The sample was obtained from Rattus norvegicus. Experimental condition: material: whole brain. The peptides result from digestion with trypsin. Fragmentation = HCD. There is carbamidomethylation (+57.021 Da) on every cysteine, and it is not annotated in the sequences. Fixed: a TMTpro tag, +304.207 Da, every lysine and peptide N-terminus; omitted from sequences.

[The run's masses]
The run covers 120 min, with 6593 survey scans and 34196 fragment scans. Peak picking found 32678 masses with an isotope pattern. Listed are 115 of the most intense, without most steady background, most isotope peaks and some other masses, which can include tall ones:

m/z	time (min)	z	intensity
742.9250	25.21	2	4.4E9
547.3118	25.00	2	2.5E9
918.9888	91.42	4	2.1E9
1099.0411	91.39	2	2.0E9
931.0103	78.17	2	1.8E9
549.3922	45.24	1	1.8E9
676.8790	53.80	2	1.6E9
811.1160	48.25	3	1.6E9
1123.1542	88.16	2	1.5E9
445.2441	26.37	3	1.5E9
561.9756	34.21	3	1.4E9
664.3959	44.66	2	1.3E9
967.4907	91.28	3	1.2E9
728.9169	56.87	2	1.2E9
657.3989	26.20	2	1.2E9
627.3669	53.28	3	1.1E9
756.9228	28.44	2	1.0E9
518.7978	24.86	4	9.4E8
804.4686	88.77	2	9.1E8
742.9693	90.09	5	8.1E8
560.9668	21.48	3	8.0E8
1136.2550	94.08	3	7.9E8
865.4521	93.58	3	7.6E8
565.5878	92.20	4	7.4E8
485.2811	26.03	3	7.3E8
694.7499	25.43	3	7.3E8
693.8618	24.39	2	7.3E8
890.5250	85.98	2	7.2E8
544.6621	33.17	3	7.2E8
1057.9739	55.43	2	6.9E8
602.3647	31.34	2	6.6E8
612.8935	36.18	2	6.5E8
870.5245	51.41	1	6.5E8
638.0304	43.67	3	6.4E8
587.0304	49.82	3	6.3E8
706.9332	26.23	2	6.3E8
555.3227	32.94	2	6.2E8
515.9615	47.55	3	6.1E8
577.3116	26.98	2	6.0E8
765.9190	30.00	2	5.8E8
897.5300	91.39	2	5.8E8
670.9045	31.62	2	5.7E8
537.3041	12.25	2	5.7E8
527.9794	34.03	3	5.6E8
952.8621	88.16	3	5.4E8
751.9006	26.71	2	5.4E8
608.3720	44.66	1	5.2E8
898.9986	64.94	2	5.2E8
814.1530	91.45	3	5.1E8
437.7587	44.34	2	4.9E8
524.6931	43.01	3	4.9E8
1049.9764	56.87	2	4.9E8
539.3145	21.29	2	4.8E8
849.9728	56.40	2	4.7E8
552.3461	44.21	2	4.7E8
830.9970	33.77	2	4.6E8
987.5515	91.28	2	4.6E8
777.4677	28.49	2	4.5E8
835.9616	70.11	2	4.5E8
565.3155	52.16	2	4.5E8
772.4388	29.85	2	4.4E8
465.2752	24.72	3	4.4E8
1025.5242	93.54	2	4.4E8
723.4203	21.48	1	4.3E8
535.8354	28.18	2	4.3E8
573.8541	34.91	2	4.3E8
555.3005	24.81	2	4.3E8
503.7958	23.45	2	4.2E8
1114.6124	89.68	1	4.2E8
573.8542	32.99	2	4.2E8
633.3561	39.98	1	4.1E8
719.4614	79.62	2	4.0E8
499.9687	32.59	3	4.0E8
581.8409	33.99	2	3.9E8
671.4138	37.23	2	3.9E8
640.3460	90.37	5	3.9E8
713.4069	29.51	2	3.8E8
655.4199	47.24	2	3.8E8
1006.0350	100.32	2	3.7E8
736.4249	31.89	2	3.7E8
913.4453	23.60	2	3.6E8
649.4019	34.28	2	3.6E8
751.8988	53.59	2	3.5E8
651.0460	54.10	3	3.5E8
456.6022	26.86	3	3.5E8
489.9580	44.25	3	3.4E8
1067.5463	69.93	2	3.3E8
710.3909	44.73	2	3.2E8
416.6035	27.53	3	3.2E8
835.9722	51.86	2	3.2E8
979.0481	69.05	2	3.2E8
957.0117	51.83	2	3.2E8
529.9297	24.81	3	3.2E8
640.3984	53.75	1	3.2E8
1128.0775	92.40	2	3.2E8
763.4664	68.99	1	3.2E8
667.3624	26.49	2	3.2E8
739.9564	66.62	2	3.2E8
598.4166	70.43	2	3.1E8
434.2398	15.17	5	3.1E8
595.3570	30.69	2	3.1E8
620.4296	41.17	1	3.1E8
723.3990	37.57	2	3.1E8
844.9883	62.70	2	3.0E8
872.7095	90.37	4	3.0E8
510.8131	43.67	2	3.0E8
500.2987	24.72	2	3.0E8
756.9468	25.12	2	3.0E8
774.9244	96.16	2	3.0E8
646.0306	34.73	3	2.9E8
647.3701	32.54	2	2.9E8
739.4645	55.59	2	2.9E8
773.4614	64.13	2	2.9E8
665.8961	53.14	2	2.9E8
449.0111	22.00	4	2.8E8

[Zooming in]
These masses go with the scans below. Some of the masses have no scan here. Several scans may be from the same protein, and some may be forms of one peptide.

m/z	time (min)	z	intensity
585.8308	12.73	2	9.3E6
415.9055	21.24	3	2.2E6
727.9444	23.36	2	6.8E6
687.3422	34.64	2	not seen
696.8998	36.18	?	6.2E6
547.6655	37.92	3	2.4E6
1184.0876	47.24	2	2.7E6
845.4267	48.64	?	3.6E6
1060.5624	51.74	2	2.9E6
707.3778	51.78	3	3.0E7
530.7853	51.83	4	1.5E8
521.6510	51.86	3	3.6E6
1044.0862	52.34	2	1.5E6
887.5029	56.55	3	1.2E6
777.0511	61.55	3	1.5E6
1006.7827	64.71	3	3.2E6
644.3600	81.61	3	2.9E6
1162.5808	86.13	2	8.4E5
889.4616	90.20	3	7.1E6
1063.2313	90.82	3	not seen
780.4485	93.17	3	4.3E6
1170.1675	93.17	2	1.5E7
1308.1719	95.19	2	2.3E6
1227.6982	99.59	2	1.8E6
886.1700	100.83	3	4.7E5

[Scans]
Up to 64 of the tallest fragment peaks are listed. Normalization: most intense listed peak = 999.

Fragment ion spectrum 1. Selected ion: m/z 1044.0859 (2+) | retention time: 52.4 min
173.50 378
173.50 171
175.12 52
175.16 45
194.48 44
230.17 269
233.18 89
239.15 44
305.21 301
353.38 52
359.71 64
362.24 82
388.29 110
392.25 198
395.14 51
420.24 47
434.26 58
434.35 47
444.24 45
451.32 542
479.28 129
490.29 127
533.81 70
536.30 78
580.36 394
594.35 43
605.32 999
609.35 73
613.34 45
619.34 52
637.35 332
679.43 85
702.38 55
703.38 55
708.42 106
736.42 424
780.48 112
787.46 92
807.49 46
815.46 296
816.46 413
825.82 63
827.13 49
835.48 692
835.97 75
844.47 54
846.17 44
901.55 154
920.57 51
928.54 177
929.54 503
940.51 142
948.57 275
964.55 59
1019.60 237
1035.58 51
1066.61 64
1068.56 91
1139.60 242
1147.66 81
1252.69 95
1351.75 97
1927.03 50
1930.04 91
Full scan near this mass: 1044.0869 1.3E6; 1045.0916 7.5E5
Candidate sequences:
1) SSGTVVLAQCTVEK: secure, 99%
Protein: Copine-6 (Cpne6, A6KH05)
Fragment matches: cleaved tag = 305.21, b1 = 392.25, y1 = 451.32, b2 = 479.28, b3 = 536.30, y2 = 580.36, a4 = 609.35, b4-H2O = 619.34, b4 = 637.35, y3 = 679.43, a5 = 708.42, b5 = 736.42, y4 = 780.48, a6 = 807.49, b6 = 835.48, a7 = 920.57, y5 = 940.51, b7 = 948.57, b8 = 1019.60, p-NH3 2+ = 1035.58, y6 = 1068.56, y7 = 1139.60, b9 = 1147.66, y8 = 1252.69, y9 = 1351.75

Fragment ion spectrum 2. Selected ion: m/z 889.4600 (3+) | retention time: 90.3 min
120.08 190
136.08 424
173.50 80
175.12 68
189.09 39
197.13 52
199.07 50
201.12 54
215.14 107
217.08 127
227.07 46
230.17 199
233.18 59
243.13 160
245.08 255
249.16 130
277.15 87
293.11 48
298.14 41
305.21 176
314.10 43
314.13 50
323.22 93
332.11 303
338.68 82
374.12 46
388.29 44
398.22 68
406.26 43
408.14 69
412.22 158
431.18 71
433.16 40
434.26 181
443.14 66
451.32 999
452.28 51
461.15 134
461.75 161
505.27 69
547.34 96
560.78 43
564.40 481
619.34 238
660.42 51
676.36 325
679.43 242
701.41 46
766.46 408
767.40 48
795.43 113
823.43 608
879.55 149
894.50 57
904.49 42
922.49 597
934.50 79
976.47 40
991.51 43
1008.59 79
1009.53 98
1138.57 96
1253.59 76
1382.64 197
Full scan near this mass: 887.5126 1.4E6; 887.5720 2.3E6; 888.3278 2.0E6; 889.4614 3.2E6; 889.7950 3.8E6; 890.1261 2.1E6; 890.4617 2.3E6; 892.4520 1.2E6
Candidate sequences:
1) EGQGFVSEDEYLEISDIK: secure, 99%
Protein: Opioid-binding protein/cell adhesion molecule (Opcml, P32736)
Fragment matches: immonium F = 120.08, immonium Y = 136.08, int. SE-CO = 189.09, int. SE-H2O = 199.07, int. IS = 201.12, int. LE-CO = 215.14, int. SE = 217.08, int. ED-H2O = 227.07, int. LE = 243.13, int. ED = 245.08, int. YL-CO = 249.16, int. YL = 277.15, int. EY = 293.11, cleaved tag = 305.21, int. SED-H2O = 314.10, int. SED = 332.11, int. EDE = 374.12, a1 = 406.26, int. DEY = 408.14, int. VSED = 431.18, b1 = 434.26, y1 = 451.32, int. SEDE = 461.15, y2 = 564.40, b3 = 619.34, b4 = 676.36, y3 = 679.43, y4 = 766.46, a5 = 795.43, b5 = 823.43, y5 = 879.55, a6 = 894.50, b6-H2O = 904.49, b6 = 922.49, b7-H2O = 991.51, y6 = 1008.59, b7 = 1009.53, b8 = 1138.57, b9 = 1253.59, b10 = 1382.64

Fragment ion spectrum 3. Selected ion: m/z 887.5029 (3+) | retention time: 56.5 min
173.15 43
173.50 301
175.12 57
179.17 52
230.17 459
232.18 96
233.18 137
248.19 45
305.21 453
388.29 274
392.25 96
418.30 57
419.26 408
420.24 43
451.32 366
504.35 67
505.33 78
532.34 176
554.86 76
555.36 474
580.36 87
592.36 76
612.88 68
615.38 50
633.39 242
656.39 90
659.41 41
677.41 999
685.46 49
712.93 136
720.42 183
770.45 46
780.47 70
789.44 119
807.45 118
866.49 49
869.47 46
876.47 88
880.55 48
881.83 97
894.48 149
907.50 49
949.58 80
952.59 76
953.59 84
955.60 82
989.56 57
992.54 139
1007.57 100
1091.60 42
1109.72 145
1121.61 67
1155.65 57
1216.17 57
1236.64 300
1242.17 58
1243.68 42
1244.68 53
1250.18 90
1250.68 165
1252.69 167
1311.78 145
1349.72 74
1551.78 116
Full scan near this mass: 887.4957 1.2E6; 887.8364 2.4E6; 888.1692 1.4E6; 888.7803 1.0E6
Candidate sequences:
1) NLTSSSLNDISDKPEK: secure, 99%
Protein: Electrogenic sodium bicarbonate cotransporter 1 (Slc4a4, Q9JI66)
Fragment matches: cleaved tag = 305.21, b1 = 419.26, y1 = 451.32, a2 = 504.35, b2 = 532.34, y4 2+ = 555.36, y2 = 580.36, y5 2+ = 612.88, b3-H2O = 615.38, b3 = 633.39, y6 2+ = 656.39, y3-H2O = 659.41, y3 = 677.41, y7 2+ = 712.93, b4 = 720.42, y8 2+ = 770.45, b5-H2O = 789.44, b5 = 807.45, a6 = 866.49, b6-H2O = 876.47, p-NH3 3+ = 881.83, b6 = 894.48, b7-H2O = 989.56, b13 2+ = 992.54, b7 = 1007.57, y4 = 1109.72, b8 = 1121.61, b9 = 1236.64, y6 = 1311.78, b10 = 1349.72, b12 = 1551.78

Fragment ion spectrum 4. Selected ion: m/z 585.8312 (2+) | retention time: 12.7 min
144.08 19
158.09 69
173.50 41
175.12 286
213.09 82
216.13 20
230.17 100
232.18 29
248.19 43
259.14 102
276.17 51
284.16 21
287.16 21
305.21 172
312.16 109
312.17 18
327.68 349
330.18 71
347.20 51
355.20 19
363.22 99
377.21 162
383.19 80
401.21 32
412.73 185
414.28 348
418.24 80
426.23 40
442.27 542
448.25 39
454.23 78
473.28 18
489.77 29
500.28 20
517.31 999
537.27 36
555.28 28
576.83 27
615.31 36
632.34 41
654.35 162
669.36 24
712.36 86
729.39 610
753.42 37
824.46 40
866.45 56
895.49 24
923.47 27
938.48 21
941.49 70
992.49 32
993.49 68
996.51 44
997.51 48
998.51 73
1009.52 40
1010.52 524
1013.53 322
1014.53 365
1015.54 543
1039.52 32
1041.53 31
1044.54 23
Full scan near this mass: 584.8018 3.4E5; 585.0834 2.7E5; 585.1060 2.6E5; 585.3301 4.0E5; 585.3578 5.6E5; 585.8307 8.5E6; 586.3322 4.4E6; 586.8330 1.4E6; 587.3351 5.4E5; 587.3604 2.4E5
Candidate sequences:
1) HPDVAATR: secure, 99%
Protein: Catenin alpha-2 (Ctnna2, A0ABK0LFY4)
Fragment matches: y1-NH3 = 158.09, y1 = 175.12, int. PD = 213.09, y2-NH3 = 259.14, y2 = 276.17, cleaved tag = 305.21, int. PDV = 312.16, y3-NH3 = 330.18, y3 = 347.20, b4 2+ = 377.21, int. PDVA = 383.19, y4-NH3 = 401.21, b5 2+ = 412.73, a1 = 414.28, y4 = 418.24, b1 = 442.27, b6 2+ = 448.25, int. PDVAA = 454.23, b7-H2O 2+ = 489.77, y5-NH3 = 500.28, y5 = 517.31, int. PDVAAT = 555.28, p-H2O 2+ = 576.83, y6-NH3 = 615.31, y6 = 632.34, b3 = 654.35, y7-NH3 = 712.36, y7 = 729.39, b4 = 753.42, b5 = 824.46, b6 = 895.49

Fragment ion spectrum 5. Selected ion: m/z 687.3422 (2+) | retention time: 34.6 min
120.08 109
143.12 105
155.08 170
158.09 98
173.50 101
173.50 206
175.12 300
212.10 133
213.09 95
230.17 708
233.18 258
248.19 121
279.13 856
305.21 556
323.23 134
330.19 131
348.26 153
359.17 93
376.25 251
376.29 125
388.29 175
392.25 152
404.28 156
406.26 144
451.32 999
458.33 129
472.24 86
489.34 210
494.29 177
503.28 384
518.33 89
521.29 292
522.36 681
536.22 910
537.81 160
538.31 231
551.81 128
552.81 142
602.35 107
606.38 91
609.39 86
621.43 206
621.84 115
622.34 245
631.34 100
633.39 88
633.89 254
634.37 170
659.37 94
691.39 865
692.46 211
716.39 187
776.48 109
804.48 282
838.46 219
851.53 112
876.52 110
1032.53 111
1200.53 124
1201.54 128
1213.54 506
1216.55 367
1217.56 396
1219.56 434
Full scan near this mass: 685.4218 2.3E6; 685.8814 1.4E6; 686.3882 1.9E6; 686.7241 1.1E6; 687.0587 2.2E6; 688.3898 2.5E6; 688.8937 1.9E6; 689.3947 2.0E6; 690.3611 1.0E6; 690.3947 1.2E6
Candidate sequences:
1) ALFSDCNSR: probable, 90%
Protein: Solute carrier organic anion transporter family member 1C1 (Slco1c1, Q9EPZ7)
Fragment matches: immonium F = 120.08, y1-NH3 = 158.09, y1 = 175.12, cleaved tag = 305.21, a1 = 348.26, y3-NH3 = 359.17, b1 = 376.25, b2 = 489.34, y4 = 536.22, b5 = 838.46

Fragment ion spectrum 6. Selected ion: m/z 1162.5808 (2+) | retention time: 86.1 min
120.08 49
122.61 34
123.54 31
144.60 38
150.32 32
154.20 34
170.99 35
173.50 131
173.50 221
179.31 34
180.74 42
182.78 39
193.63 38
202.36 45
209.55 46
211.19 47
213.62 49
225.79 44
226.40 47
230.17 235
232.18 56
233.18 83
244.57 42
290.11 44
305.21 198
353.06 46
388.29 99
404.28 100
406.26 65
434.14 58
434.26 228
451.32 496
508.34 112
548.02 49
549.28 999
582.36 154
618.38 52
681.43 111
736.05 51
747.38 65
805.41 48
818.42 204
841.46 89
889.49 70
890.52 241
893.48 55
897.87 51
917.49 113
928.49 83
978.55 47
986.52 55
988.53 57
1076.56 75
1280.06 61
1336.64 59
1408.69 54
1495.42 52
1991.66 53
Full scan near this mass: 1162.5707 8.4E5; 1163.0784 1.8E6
Candidate sequences:
1) EDPTAVACTFSCVMK: secure, 99%
Protein: Coatomer subunit gamma-1 (Copg1, Q4AEF8)
Fragment matches: immonium F = 120.08, cleaved tag = 305.21, a1 = 406.26, b1 = 434.26, y1 = 451.32, b2 = 549.28, y2 = 582.36, y3 = 681.43, b4 = 747.38, b5 = 818.42, y4 = 841.46, a6 = 889.49, b6 = 917.49, y5 = 928.49, b7 = 988.53, y8 = 1336.64

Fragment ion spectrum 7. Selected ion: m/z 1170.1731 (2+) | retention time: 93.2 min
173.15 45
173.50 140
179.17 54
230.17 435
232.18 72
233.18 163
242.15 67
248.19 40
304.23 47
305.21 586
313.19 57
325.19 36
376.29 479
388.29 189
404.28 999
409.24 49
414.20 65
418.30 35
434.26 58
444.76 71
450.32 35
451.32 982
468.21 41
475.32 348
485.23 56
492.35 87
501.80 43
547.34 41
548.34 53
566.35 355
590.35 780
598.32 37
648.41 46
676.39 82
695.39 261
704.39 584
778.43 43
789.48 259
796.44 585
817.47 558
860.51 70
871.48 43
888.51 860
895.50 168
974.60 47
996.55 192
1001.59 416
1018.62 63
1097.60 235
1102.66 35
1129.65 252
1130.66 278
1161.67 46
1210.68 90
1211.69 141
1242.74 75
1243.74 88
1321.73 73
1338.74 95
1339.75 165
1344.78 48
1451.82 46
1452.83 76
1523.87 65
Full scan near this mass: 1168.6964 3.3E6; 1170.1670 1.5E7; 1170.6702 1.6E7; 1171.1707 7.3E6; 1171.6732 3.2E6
Candidate sequences:
1) VADNLAIQLTTVTEDK: secure, 99%
Protein: Interleukin enhancer-binding factor 3 (Ilf3, Q9JIL3)
Fragment matches: int. IQ = 242.15, cleaved tag = 305.21, int. AIQ = 313.19, a1 = 376.29, b1 = 404.28, int. ADNL = 414.20, y1 = 451.32, b2 = 475.32, y2 = 566.35, b3 = 590.35, a4 = 676.39, y3 = 695.39, b4 = 704.39, y4-H2O = 778.43, a5 = 789.48, y4 = 796.44, b5 = 817.47, a6 = 860.51, b6-NH3 = 871.48, b6 = 888.51, y5 = 895.50, y6 = 996.55, b7 = 1001.59, y7 = 1097.60, b8 = 1129.65, b8 M+1 = 1130.66, y8 = 1210.68, b9 = 1242.74, b9 M+1 = 1243.74, y9-NH3 = 1321.73, y9 = 1338.74, y10 = 1451.82, y10 M+1 = 1452.83

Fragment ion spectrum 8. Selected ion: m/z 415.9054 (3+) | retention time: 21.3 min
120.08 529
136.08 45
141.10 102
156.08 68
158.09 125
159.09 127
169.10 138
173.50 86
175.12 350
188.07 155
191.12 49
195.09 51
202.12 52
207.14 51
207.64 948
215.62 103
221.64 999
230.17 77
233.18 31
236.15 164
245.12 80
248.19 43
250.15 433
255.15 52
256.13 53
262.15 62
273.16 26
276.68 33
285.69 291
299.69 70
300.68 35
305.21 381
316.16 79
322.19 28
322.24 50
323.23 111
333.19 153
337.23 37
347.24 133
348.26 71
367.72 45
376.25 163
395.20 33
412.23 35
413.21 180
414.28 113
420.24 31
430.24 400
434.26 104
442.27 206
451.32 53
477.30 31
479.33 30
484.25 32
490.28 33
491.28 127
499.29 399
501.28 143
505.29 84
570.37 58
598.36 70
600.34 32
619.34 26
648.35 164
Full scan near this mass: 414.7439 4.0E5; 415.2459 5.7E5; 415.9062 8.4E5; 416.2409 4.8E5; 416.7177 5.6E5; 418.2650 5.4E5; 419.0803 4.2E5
Candidate sequences:
1) HGVFAPASR: secure, 99%
Protein: Similar to CLIP-170-related protein (Predicted) (Clip3, A6J9W1)
Fragment matches: immonium F = 120.08, int. AP-CO = 141.10, y1-NH3 = 158.09, int. AP = 169.10, y1 = 175.12, y4 2+ = 215.62, b1 2+ = 221.64, y2-NH3 = 245.12, b2 2+ = 250.15, int. PAS = 256.13, y2 = 262.15, b3 2+ = 299.69, cleaved tag = 305.21, y3-NH3 = 316.16, y3 = 333.19, y4-H2O = 412.23, y4-NH3 = 413.21, a1 = 414.28, y4 = 430.24, b1 = 442.27, y5-NH3 = 484.25, b2 = 499.29, y5 = 501.28, a3 = 570.37, b3 = 598.36, y6 = 648.35

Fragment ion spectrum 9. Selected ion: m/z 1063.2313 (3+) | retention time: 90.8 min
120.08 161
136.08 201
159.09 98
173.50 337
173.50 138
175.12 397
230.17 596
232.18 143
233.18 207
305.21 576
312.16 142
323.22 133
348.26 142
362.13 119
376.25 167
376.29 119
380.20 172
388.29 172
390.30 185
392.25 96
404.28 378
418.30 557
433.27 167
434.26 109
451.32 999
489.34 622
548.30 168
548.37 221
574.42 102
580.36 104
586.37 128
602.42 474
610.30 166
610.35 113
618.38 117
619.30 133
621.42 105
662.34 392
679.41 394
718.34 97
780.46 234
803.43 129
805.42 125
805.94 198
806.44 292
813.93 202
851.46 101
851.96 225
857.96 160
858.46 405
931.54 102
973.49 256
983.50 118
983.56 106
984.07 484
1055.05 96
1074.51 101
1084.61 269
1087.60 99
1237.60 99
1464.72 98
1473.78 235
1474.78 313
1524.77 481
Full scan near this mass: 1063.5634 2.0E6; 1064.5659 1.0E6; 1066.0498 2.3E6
Candidate sequences:
1) NENPVDYTVQIPPSTTYAITPMK: probable, 90%
Protein: Interleukin enhancer-binding factor 3 (Ilf3, Q9JIL3)
Fragment matches: immonium Y = 136.08, cleaved tag = 305.21, int. PVD = 312.16, y1 = 451.32, b2 = 548.30, b3 = 662.34, y3 = 679.41, y4 = 780.46, y12 2+ = 805.94, y12 2+ M+1 = 806.44, b5 = 858.46, b6 = 973.49, b8 = 1237.60, b10 = 1464.72

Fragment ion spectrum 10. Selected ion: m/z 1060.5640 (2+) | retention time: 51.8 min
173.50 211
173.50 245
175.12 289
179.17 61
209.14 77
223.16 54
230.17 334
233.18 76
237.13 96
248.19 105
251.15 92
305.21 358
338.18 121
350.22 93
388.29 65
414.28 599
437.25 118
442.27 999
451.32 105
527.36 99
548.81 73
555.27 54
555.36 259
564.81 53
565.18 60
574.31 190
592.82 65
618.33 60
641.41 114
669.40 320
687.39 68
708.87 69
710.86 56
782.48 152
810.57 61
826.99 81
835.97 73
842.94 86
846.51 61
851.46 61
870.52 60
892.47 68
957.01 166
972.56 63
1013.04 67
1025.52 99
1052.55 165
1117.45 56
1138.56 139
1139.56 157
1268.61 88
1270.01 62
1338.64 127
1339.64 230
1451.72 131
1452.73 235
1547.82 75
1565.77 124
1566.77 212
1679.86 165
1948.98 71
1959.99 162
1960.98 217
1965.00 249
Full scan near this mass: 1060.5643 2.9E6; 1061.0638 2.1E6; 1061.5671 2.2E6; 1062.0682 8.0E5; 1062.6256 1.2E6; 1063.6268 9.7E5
Candidate sequences:
1) HLNLAENSSYIHVYR: secure, 99%
Protein: Protein kinase C and casein kinase substrate in neurons protein 1 (Pacsin1, Q9Z0W5)
Fragment matches: y1 = 175.12, int. HV-CO = 209.14, int. IH-CO = 223.16, int. HV = 237.13, int. IH = 251.15, cleaved tag = 305.21, y2 = 338.18, int. IHV = 350.22, a1 = 414.28, y3 = 437.25, b1 = 442.27, a2 = 527.36, b7 2+ = 548.81, b2 = 555.36, y4 = 574.31, a3 = 641.41, b3 = 669.40, y5 = 687.39, b4 = 782.48, y9 = 1138.56, y9 M+1 = 1139.56, y11 = 1338.64, y12 = 1451.72, y13 = 1565.77, y13 M+1 = 1566.77

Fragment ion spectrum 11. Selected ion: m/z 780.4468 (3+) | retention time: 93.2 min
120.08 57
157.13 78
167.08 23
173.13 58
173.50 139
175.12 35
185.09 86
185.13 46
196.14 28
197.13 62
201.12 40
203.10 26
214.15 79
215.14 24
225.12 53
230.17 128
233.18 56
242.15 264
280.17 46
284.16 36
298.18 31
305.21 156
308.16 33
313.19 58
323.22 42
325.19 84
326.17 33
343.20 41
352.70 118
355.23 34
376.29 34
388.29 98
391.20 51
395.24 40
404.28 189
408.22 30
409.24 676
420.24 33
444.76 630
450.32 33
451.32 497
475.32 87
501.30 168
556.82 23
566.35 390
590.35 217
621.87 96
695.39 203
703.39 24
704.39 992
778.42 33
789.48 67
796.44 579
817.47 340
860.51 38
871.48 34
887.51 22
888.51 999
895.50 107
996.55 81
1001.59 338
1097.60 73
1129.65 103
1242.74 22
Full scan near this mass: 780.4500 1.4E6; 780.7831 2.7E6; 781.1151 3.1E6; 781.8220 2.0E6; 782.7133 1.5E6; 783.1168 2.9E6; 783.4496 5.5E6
Same neutral mass as scan 7, in a different charge state and at about the same time. Shared peaks include that scan's b9, y1, y2, y3, y4, y5, y6 and y7.
Candidate sequences:
1) VADNLAIQLTTVTEDK: secure, 99%
Protein: Interleukin enhancer-binding factor 3 (Ilf3, Q9JIL3)
Fragment matches: int. LA-CO = 157.13, int. TV-CO = 173.13, int. TT-H2O = 185.09, int. LA = 185.13, int. LT-H2O = 197.13, int. TV = 201.12, int. TT = 203.10, int. IQ-CO = 214.15, int. LT = 215.14, int. IQ = 242.15, cleaved tag = 305.21, int. AIQ = 313.19, int. QLT-H2O = 325.19, int. QLT = 343.20, int. IQL = 355.23, a1 = 376.29, b1 = 404.28, y1 = 451.32, b2 = 475.32, y2 = 566.35, b3 = 590.35, y3 = 695.39, b4 = 704.39, y4-H2O = 778.42, a5 = 789.48, y4 = 796.44, b5 = 817.47, a6 = 860.51, b6-NH3 = 871.48, b6 = 888.51, y5 = 895.50, y6 = 996.55, b7 = 1001.59, y7 = 1097.60, b8 = 1129.65, b9 = 1242.74

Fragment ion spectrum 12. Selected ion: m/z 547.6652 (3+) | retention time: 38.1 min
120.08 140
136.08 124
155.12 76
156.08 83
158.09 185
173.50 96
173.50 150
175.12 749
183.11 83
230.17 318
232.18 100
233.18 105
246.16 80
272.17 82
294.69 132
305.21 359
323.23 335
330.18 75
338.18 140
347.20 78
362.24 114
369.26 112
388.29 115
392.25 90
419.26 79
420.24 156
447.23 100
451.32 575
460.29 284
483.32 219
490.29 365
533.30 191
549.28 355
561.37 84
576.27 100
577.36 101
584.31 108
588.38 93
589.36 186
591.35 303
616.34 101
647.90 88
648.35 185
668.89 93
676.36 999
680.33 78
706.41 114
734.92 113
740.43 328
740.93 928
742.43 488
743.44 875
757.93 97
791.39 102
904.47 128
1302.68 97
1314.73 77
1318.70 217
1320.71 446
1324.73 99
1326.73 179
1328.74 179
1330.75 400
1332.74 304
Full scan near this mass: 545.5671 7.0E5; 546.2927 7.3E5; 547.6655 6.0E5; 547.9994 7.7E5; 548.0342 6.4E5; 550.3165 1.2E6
Candidate sequences:
1) KLDSELTAR: secure, 99%
Protein: Protein diaphanous homolog 1 (Diaph1, F1M775)
Fragment matches: y1-NH3 = 158.09, y1 = 175.12, y2 = 246.16, cleaved tag = 305.21, y3-NH3 = 330.18, y3 = 347.20, b1 2+ = 369.26, y4 = 460.29, b3 2+ = 483.32, b5 2+ = 591.35, b6 2+ = 647.90, y6 = 676.36, y7 = 791.39, y8 = 904.47

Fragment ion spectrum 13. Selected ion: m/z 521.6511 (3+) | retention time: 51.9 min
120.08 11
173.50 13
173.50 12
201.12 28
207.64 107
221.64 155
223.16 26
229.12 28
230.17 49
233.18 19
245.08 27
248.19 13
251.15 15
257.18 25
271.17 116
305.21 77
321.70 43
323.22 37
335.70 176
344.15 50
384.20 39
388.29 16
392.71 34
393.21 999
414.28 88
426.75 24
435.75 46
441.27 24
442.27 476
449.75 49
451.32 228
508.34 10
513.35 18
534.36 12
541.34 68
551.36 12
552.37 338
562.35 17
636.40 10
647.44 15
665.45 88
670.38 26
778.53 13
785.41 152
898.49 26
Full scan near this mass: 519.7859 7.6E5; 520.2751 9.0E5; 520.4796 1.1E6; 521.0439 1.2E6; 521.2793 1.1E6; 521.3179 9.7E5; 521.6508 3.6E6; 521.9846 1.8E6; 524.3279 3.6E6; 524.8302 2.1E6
Candidate sequences:
1) HVEDLLTK: secure, 99%
Protein: Nucleoprotein TPR (Tpr, F1MA98)
Fragment matches: int. VE-CO = 201.12, b1 2+ = 221.64, int. VE = 229.12, int. ED = 245.08, b2 2+ = 271.17, cleaved tag = 305.21, b3 2+ = 335.70, int. VED = 344.15, b4-H2O 2+ = 384.20, b4 2+ = 393.21, a1 = 414.28, b1 = 442.27, b5 2+ = 449.75, y1 = 451.32, a2 = 513.35, y2-H2O = 534.36, b2 = 541.34, y2 = 552.37, y3-H2O = 647.44, y3 = 665.45, b3 = 670.38, y4 = 778.53, b4 = 785.41, b5 = 898.49

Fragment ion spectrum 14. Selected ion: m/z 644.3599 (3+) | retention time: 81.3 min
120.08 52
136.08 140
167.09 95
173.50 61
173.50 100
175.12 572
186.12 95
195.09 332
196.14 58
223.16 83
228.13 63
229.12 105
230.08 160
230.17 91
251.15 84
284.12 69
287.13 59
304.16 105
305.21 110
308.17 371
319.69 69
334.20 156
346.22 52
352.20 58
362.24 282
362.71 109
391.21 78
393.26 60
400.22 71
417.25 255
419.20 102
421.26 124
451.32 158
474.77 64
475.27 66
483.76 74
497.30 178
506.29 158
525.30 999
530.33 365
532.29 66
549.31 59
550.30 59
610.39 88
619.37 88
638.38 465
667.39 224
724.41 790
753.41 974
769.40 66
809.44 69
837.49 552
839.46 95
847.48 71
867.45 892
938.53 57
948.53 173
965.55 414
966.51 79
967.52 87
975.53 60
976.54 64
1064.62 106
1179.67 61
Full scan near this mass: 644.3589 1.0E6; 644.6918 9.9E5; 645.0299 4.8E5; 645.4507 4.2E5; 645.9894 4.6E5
Candidate sequences:
1) GYLDNVQLGHILER: secure, 99%
Protein: ATP-binding cassette sub-family D member 3 (Abcd3, P16970)
Fragment matches: immonium Y = 136.08, int. GH-CO = 167.09, y1 = 175.12, int. GH = 195.09, int. HI-CO = 223.16, int. VQ = 228.13, int. LD = 229.12, int. DN = 230.08, int. HI = 251.15, y2-NH3 = 287.13, y2 = 304.16, cleaved tag = 305.21, int. LGH = 308.17, y5 2+ = 334.20, b1 = 362.24, y6 2+ = 362.71, y3-NH3 = 400.22, y3 = 417.25, int. LGHI = 421.26, y8-NH3 2+ = 474.77, y8-NH3 2+ M+1 = 475.27, a2 = 497.30, b2 = 525.30, y4 = 530.33, a3 = 610.39, b3 = 638.38, y5 = 667.39, y6 = 724.41, b4 = 753.41, y7 = 837.49, a5 = 839.46, b5 = 867.45, a6 = 938.53, y8 = 965.55, b6 = 966.51, b6 M+1 = 967.52, y9 = 1064.62

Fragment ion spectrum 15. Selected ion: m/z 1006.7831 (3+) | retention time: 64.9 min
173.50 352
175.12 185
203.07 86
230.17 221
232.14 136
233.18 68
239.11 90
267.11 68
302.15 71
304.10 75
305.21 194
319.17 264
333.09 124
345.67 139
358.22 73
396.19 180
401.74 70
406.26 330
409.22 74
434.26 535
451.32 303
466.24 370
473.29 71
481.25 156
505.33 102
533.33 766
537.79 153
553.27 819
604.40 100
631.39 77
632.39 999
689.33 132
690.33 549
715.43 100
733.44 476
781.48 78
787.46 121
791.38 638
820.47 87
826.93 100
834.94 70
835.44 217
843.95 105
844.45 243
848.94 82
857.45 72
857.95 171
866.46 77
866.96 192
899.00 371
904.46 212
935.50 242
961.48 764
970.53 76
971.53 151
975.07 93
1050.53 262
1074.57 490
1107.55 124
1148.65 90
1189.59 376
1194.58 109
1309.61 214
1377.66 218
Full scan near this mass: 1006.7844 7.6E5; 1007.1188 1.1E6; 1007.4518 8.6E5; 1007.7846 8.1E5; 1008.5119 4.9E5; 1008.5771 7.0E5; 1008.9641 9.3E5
Candidate sequences:
1) EVVTSDDGSDCGDGMDLGLTHSFSGR: secure, 99%
Protein: Fibrinogen alpha chain (Fga, P06399)
Fragment matches: y1 = 175.12, int. SD = 203.07, y2 = 232.14, int. TH = 239.11, y3-NH3 = 302.15, int. DGM = 304.10, cleaved tag = 305.21, y3 = 319.17, int. DCG = 333.09, y6 2+ = 345.67, y7 2+ = 396.19, a1 = 406.26, int. GLTH = 409.22, b1 = 434.26, y4 = 466.24, y9 2+ = 481.25, a2 = 505.33, b2 = 533.33, y10 2+ = 537.79, y5 = 553.27, a3 = 604.40, b3 = 632.39, y13 2+ = 689.33, y6 = 690.33, b4-H2O = 715.43, b4 = 733.44, y7 = 791.38, b5 = 820.47, y8 = 904.46, b6 = 935.50, y9 = 961.48, b7 = 1050.53, y10 = 1074.57, b8 = 1107.55, y11 = 1189.59, b9 = 1194.58, b10 = 1309.61, y13 = 1377.66

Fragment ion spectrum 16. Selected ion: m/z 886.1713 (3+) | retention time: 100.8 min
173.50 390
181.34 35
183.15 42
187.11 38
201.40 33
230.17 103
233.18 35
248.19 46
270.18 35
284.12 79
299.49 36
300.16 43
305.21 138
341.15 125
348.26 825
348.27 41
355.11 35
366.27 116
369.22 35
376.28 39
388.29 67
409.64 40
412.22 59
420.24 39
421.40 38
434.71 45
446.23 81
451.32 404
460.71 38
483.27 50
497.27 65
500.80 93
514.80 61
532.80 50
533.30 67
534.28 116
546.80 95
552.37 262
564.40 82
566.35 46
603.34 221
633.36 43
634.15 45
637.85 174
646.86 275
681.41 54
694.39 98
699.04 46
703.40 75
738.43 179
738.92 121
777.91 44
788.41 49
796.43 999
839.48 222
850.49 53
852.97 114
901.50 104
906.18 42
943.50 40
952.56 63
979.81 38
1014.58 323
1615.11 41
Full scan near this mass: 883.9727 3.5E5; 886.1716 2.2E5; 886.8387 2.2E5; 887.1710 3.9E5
Candidate sequences:
1) RPFGCAVLSIADLLTGETK: secure, 99%
Protein: Dedicator of cytokinesis protein 4 (Dock4, A0A8I5ZNR8)
Fragment matches: int. IAD = 300.16, cleaved tag = 305.21, y5 2+ = 420.24, y1 = 451.32, b6 2+ = 497.27, b7 2+ = 546.80, y2 = 552.37, b8 2+ = 603.34, b9-H2O 2+ = 637.85, b9 2+ = 646.86, y3 = 681.41, b10-H2O 2+ = 694.39, b10 2+ = 703.40, y4 = 738.43, b11 2+ = 738.92, b12 2+ = 796.43, y5 = 839.48, b13 2+ = 852.97, y6 = 952.56

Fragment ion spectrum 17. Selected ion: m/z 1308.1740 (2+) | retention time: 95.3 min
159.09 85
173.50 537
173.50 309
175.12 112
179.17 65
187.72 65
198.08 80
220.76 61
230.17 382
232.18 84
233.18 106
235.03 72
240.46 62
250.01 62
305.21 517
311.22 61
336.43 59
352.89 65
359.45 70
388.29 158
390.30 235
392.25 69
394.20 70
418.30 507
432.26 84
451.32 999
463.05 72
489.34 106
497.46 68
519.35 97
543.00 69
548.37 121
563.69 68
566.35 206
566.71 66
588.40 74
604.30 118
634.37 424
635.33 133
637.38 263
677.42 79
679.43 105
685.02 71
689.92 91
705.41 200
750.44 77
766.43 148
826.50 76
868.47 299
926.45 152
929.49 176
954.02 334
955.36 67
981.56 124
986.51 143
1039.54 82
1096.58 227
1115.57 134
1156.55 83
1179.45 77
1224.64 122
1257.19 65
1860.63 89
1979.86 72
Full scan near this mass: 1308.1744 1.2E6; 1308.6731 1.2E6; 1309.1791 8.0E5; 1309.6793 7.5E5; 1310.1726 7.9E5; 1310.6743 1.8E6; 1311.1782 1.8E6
Candidate sequences:
1) ITDAYLDQYLWYEADK: secure, 99%
Protein: Pre-mRNA-processing-splicing factor 8 (Prpf8, G3V6H2)
Fragment matches: immonium W = 159.09, cleaved tag = 305.21, a1 = 390.30, b1 = 418.30, y1 = 451.32, b2 = 519.35, y2 = 566.35, b3 = 634.37, y3 = 637.38, a4 = 677.42, b4 = 705.41, y4 = 766.43, b5 = 868.47, y5 = 929.49, b6 = 981.56, b7 = 1096.58, y6 = 1115.57, b8 = 1224.64

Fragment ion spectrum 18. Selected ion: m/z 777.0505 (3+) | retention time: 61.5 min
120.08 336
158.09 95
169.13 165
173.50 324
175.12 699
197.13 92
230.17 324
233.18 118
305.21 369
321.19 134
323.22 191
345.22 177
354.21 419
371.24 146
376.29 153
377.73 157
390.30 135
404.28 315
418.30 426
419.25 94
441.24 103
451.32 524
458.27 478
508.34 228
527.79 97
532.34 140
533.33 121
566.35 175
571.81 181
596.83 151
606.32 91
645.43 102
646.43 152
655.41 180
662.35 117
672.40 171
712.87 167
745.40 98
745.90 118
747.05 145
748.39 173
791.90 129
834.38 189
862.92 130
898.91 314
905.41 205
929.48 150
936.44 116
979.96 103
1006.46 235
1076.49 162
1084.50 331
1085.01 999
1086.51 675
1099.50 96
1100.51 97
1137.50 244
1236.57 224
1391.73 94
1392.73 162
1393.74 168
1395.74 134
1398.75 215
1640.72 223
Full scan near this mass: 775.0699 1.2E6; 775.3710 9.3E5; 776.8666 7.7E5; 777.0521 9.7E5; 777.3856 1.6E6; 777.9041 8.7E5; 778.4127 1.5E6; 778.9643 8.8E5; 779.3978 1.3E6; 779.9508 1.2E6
Candidate sequences:
1) LDRPCFVMTASCESPVR: secure, 99%
Protein: Trafficking protein particle complex subunit 14 (Trappc14, A0A0G2KAX2)
Fragment matches: immonium F = 120.08, y1-NH3 = 158.09, int. PV-CO = 169.13, y1 = 175.12, int. PV = 197.13, cleaved tag = 305.21, b3 2+ = 345.22, y3-NH3 = 354.21, y3 = 371.24, a1 = 390.30, b1 = 418.30, y4-NH3 = 441.24, y4 = 458.27, b2 = 533.33, b7 2+ = 596.83, b8 2+ = 662.35, b3-NH3 = 672.40, b9 2+ = 712.87, b10 2+ = 748.39, b11 2+ = 791.90, y7 = 834.38, b12-H2O 2+ = 862.92, y15 2+ = 898.91, y8 = 905.41, b5-NH3 = 929.48, b13 2+ = 936.44, b14 2+ = 979.96, y9 = 1006.46, y10 = 1137.50, y11 = 1236.57, y14 = 1640.72

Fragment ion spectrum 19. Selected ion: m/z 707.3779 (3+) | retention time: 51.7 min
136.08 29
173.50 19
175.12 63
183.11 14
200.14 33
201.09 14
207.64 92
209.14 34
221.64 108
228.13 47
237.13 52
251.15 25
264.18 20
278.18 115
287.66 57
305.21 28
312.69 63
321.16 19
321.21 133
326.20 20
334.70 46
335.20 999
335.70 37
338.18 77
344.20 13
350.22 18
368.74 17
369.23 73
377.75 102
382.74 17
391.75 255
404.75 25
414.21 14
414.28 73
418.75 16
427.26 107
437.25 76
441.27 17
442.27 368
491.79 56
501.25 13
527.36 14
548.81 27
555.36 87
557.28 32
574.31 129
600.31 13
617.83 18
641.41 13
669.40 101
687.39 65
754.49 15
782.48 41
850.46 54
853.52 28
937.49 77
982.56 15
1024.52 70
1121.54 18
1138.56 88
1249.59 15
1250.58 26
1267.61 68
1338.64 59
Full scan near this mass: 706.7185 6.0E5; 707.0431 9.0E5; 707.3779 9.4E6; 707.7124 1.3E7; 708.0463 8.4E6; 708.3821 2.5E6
The same neutral mass as scan 10, in a different charge state and at about the same time. Shared peaks include that scan's b7 2+, y1, y2, y3, y4, y5, y9 and y11.
Candidate sequences:
1) HLNLAENSSYIHVYR: secure, 99%
Protein: Protein kinase C and casein kinase substrate in neurons protein 1 (Pacsin1, Q9Z0W5)
Fragment matches: immonium Y = 136.08, y1 = 175.12, int. LN-CO = 200.14, int. AE = 201.09, int. HV-CO = 209.14, b1 2+ = 221.64, int. LN = 228.13, int. HV = 237.13, int. IH = 251.15, b2 2+ = 278.18, y4 2+ = 287.66, cleaved tag = 305.21, y2-NH3 = 321.16, b3-H2O 2+ = 326.20, b3 2+ = 335.20, y2 = 338.18, y5 2+ = 344.20, int. IHV = 350.22, b4-H2O 2+ = 382.74, b4 2+ = 391.75, int. YIH = 414.21, a1 = 414.28, b5-NH3 2+ = 418.75, b5 2+ = 427.26, y3 = 437.25, b1 = 442.27, b6 2+ = 491.79, int. SYIH = 501.25, a2 = 527.36, b7 2+ = 548.81, b2 = 555.36, y4-NH3 = 557.28, y4 = 574.31, a3 = 641.41, b3 = 669.40, y5 = 687.39, a4 = 754.49, b4 = 782.48, y6 = 850.46, b5 = 853.52, y7 = 937.49, b6 = 982.56, y8 = 1024.52, y9-NH3 = 1121.54, y9 = 1138.56, y10-H2O = 1249.59, y10-NH3 = 1250.58, y10 = 1267.61, y11 = 1338.64

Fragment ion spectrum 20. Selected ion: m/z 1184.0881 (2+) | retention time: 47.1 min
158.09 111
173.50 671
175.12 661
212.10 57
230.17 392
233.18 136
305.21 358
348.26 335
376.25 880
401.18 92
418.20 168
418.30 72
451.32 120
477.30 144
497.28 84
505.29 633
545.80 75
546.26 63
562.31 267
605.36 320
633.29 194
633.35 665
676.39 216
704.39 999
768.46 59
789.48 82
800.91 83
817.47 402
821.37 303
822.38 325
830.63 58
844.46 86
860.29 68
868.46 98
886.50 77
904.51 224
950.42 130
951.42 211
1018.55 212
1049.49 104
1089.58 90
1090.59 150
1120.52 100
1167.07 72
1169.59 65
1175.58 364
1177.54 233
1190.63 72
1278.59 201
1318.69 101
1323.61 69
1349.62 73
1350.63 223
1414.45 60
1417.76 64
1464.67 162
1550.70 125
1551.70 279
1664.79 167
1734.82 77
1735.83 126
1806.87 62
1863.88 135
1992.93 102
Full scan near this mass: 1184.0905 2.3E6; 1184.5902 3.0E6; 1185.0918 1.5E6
Candidate sequences:
1) AEGAALSNATGAVESTSQAGDR: secure, 99%
Protein: Protein kinase C and casein kinase substrate in neurons protein 1 (Pacsin1, Q9Z0W5)
Fragment matches: y1-NH3 = 158.09, y1 = 175.12, cleaved tag = 305.21, a1 = 348.26, b1 = 376.25, y4-NH3 = 401.18, y4 = 418.20, a2 = 477.30, b2 = 505.29, y5 = 546.26, b3 = 562.31, a4 = 605.36, y6 = 633.29, b4 = 633.35, a5 = 676.39, b5 = 704.39, a6 = 789.48, b6 = 817.47, y8 = 821.37, b7-H2O = 886.50, b7 = 904.51, y9 = 950.42, b8 = 1018.55, y10 = 1049.49, b9 = 1089.58, y11 = 1120.52, p-NH3 2+ = 1175.58, y12 = 1177.54, b10 = 1190.63, y13 = 1278.59, b12 = 1318.69, y14 = 1349.62, b13 = 1417.76, y16 = 1550.70, y18 = 1734.82, y18 M+1 = 1735.83

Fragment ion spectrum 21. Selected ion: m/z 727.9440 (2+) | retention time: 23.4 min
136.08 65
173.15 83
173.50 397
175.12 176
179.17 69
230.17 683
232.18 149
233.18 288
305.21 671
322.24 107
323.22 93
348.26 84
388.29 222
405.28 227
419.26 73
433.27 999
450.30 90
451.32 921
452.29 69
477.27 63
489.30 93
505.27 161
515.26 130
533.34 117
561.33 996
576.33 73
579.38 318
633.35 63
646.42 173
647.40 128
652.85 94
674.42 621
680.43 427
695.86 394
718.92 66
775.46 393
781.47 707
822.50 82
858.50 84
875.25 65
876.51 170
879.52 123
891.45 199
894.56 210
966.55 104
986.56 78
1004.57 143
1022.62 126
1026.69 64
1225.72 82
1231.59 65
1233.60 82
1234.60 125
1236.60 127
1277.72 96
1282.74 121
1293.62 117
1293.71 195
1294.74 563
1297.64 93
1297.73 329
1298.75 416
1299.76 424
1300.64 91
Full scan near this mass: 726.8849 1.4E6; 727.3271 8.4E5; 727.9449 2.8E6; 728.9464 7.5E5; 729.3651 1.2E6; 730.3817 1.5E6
Candidate sequences:
1) QQITTQK: secure, 98%
Protein: Protein diaphanous homolog 1 (Diaph1, F1M775)
Fragment matches: cleaved tag = 305.21, a1 = 405.28, b1 = 433.27, y1 = 451.32, a2 = 533.34, b2 = 561.33, y2 = 579.38, a3 = 646.42, b3 = 674.42, y3 = 680.43, b4 = 775.46, y4 = 781.47, b5-H2O = 858.50, b5 = 876.51, y5 = 894.56, b6-H2O = 986.56, b6 = 1004.57, y6 = 1022.62

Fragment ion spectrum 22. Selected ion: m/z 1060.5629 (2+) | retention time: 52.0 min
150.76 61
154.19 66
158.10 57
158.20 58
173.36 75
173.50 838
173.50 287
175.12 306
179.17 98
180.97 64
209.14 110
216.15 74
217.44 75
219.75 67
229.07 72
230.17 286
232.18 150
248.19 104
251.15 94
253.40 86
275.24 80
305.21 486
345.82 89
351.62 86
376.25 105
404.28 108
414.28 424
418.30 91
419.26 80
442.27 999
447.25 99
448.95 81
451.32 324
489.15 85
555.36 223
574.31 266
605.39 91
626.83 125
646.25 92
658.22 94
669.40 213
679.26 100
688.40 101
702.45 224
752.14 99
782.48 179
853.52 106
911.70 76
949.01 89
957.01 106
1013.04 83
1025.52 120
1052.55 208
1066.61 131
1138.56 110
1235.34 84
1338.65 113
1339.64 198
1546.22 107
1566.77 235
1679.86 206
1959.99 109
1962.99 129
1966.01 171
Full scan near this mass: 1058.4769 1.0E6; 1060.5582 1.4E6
The same neutral mass as scan 19, at another charge and at about the same time. Recurring here: that scan's b2, b3, b4, b5, y1, y4, y9 and y11.
Candidate sequences:
1) HLNLAENSSYIHVYR: secure, 99%
Protein: Protein kinase C and casein kinase substrate in neurons protein 1 (Pacsin1, Q9Z0W5)
Fragment matches: y1 = 175.12, cleaved tag = 305.21, a1 = 414.28, b1 = 442.27, b2 = 555.36, y4 = 574.31, b9-H2O 2+ = 626.83, b3 = 669.40, b4 = 782.48, b5 = 853.52, y9 = 1138.56, y11 = 1338.65

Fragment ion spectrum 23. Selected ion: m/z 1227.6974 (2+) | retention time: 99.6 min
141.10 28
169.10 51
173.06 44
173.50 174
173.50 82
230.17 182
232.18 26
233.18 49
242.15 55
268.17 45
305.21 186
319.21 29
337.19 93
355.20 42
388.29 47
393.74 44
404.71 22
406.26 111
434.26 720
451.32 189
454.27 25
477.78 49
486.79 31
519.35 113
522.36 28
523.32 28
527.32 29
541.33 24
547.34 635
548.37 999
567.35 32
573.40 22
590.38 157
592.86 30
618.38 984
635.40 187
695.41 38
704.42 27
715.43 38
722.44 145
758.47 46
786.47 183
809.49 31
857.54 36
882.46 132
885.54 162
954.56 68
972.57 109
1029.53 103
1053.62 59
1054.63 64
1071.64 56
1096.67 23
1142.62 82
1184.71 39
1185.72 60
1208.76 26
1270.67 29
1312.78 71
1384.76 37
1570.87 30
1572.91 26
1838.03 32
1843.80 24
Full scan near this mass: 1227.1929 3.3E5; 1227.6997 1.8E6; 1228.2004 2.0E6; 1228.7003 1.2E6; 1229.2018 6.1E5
Candidate sequences:
1) ELAPAVSVLQLFCSSPK: secure, 99%
Protein: Coatomer subunit gamma-1 (Copg1, Q4AEF8) (or a close relative)
Fragment matches: int. AP-CO = 141.10, int. AP = 169.10, int. LQ = 242.15, int. PAV = 268.17, cleaved tag = 305.21, int. PAVS = 355.20, a1 = 406.26, b1 = 434.26, y1 = 451.32, int. PAVSV = 454.27, a2 = 519.35, b2 = 547.34, y2 = 548.37, int. PAVSVL = 567.35, a3 = 590.38, b3 = 618.38, y3 = 635.40, y4-H2O = 704.42, b4 = 715.43, y4 = 722.44, a5 = 758.47, b5 = 786.47, a6 = 857.54, y5 = 882.46, b6 = 885.54, b7-H2O = 954.56, b7 = 972.57, y6 = 1029.53, b8-H2O = 1053.62, b8-H2O M+1 = 1054.63, b8 = 1071.64, y7 = 1142.62, b9 = 1184.71, y8 = 1270.67, b10 = 1312.78

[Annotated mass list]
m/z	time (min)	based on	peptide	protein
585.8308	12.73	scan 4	HPDVAATR	Ctnna2
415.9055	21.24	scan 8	HGVFAPASR	Clip3
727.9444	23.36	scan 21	QQITTQK	Diaph1
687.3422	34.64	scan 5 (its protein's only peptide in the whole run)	ALFSDCNSR	Slco1c1 (rests on one peptide)
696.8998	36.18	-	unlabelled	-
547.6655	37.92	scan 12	KLDSELTAR	Diaph1
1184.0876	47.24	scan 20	AEGAALSNATGAVESTSQAGDR	Pacsin1
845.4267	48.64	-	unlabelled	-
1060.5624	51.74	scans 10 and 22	HLNLAENSSYIHVYR	Pacsin1
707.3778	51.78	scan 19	HLNLAENSSYIHVYR	Pacsin1
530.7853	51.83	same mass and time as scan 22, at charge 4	HLNLAENSSYIHVYR	Pacsin1
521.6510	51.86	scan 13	HVEDLLTK	Tpr
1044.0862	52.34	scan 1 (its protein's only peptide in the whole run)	SSGTVVLAQCTVEK	Cpne6 (rests on one peptide)
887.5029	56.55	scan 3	NLTSSSLNDISDKPEK	Slc4a4
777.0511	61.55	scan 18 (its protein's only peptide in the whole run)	LDRPCFVMTASCESPVR	Trappc14 (rests on one peptide)
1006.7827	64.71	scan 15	EVVTSDDGSDCGDGMDLGLTHSFSGR	Fga
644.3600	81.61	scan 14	GYLDNVQLGHILER	Abcd3
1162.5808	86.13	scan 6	EDPTAVACTFSCVMK	Copg1
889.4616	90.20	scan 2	EGQGFVSEDEYLEISDIK	Opcml
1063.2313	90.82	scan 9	NENPVDYTVQIPPSTTYAITPMK	Ilf3
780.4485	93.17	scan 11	VADNLAIQLTTVTEDK	Ilf3
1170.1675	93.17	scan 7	VADNLAIQLTTVTEDK	Ilf3
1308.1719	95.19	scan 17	ITDAYLDQYLWYEADK	Prpf8
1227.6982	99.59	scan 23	ELAPAVSVLQLFCSSPK	Copg1 (or a close relative)
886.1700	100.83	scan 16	RPFGCAVLSIADLLTGETK	Dock4

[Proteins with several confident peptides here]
- Scans 6 and 23: 2 peptides of Coatomer subunit gamma-1 (Copg1, Q4AEF8). These scans cover residues 284-300 and 715-729 of its 874 residues. 1 of the peptides could also come from a close relative.
- Scans 7, 9 and 11: 2 peptides of Interleukin enhancer-binding factor 3 (Ilf3, Q9JIL3). These scans cover residues 128-143 and 349-371 of its 897 residues.
- Scans 10, 19, 20 and 22: 2 peptides of Protein kinase C and casein kinase substrate in neurons protein 1 (Pacsin1, Q9Z0W5). These scans cover residues 252-266 and 320-341 of its 441 residues.
- Scans 12 and 21: 2 peptides of Protein diaphanous homolog 1 (Diaph1, F1M775). These scans cover residues 487-495 and 528-534 of its 1265 residues.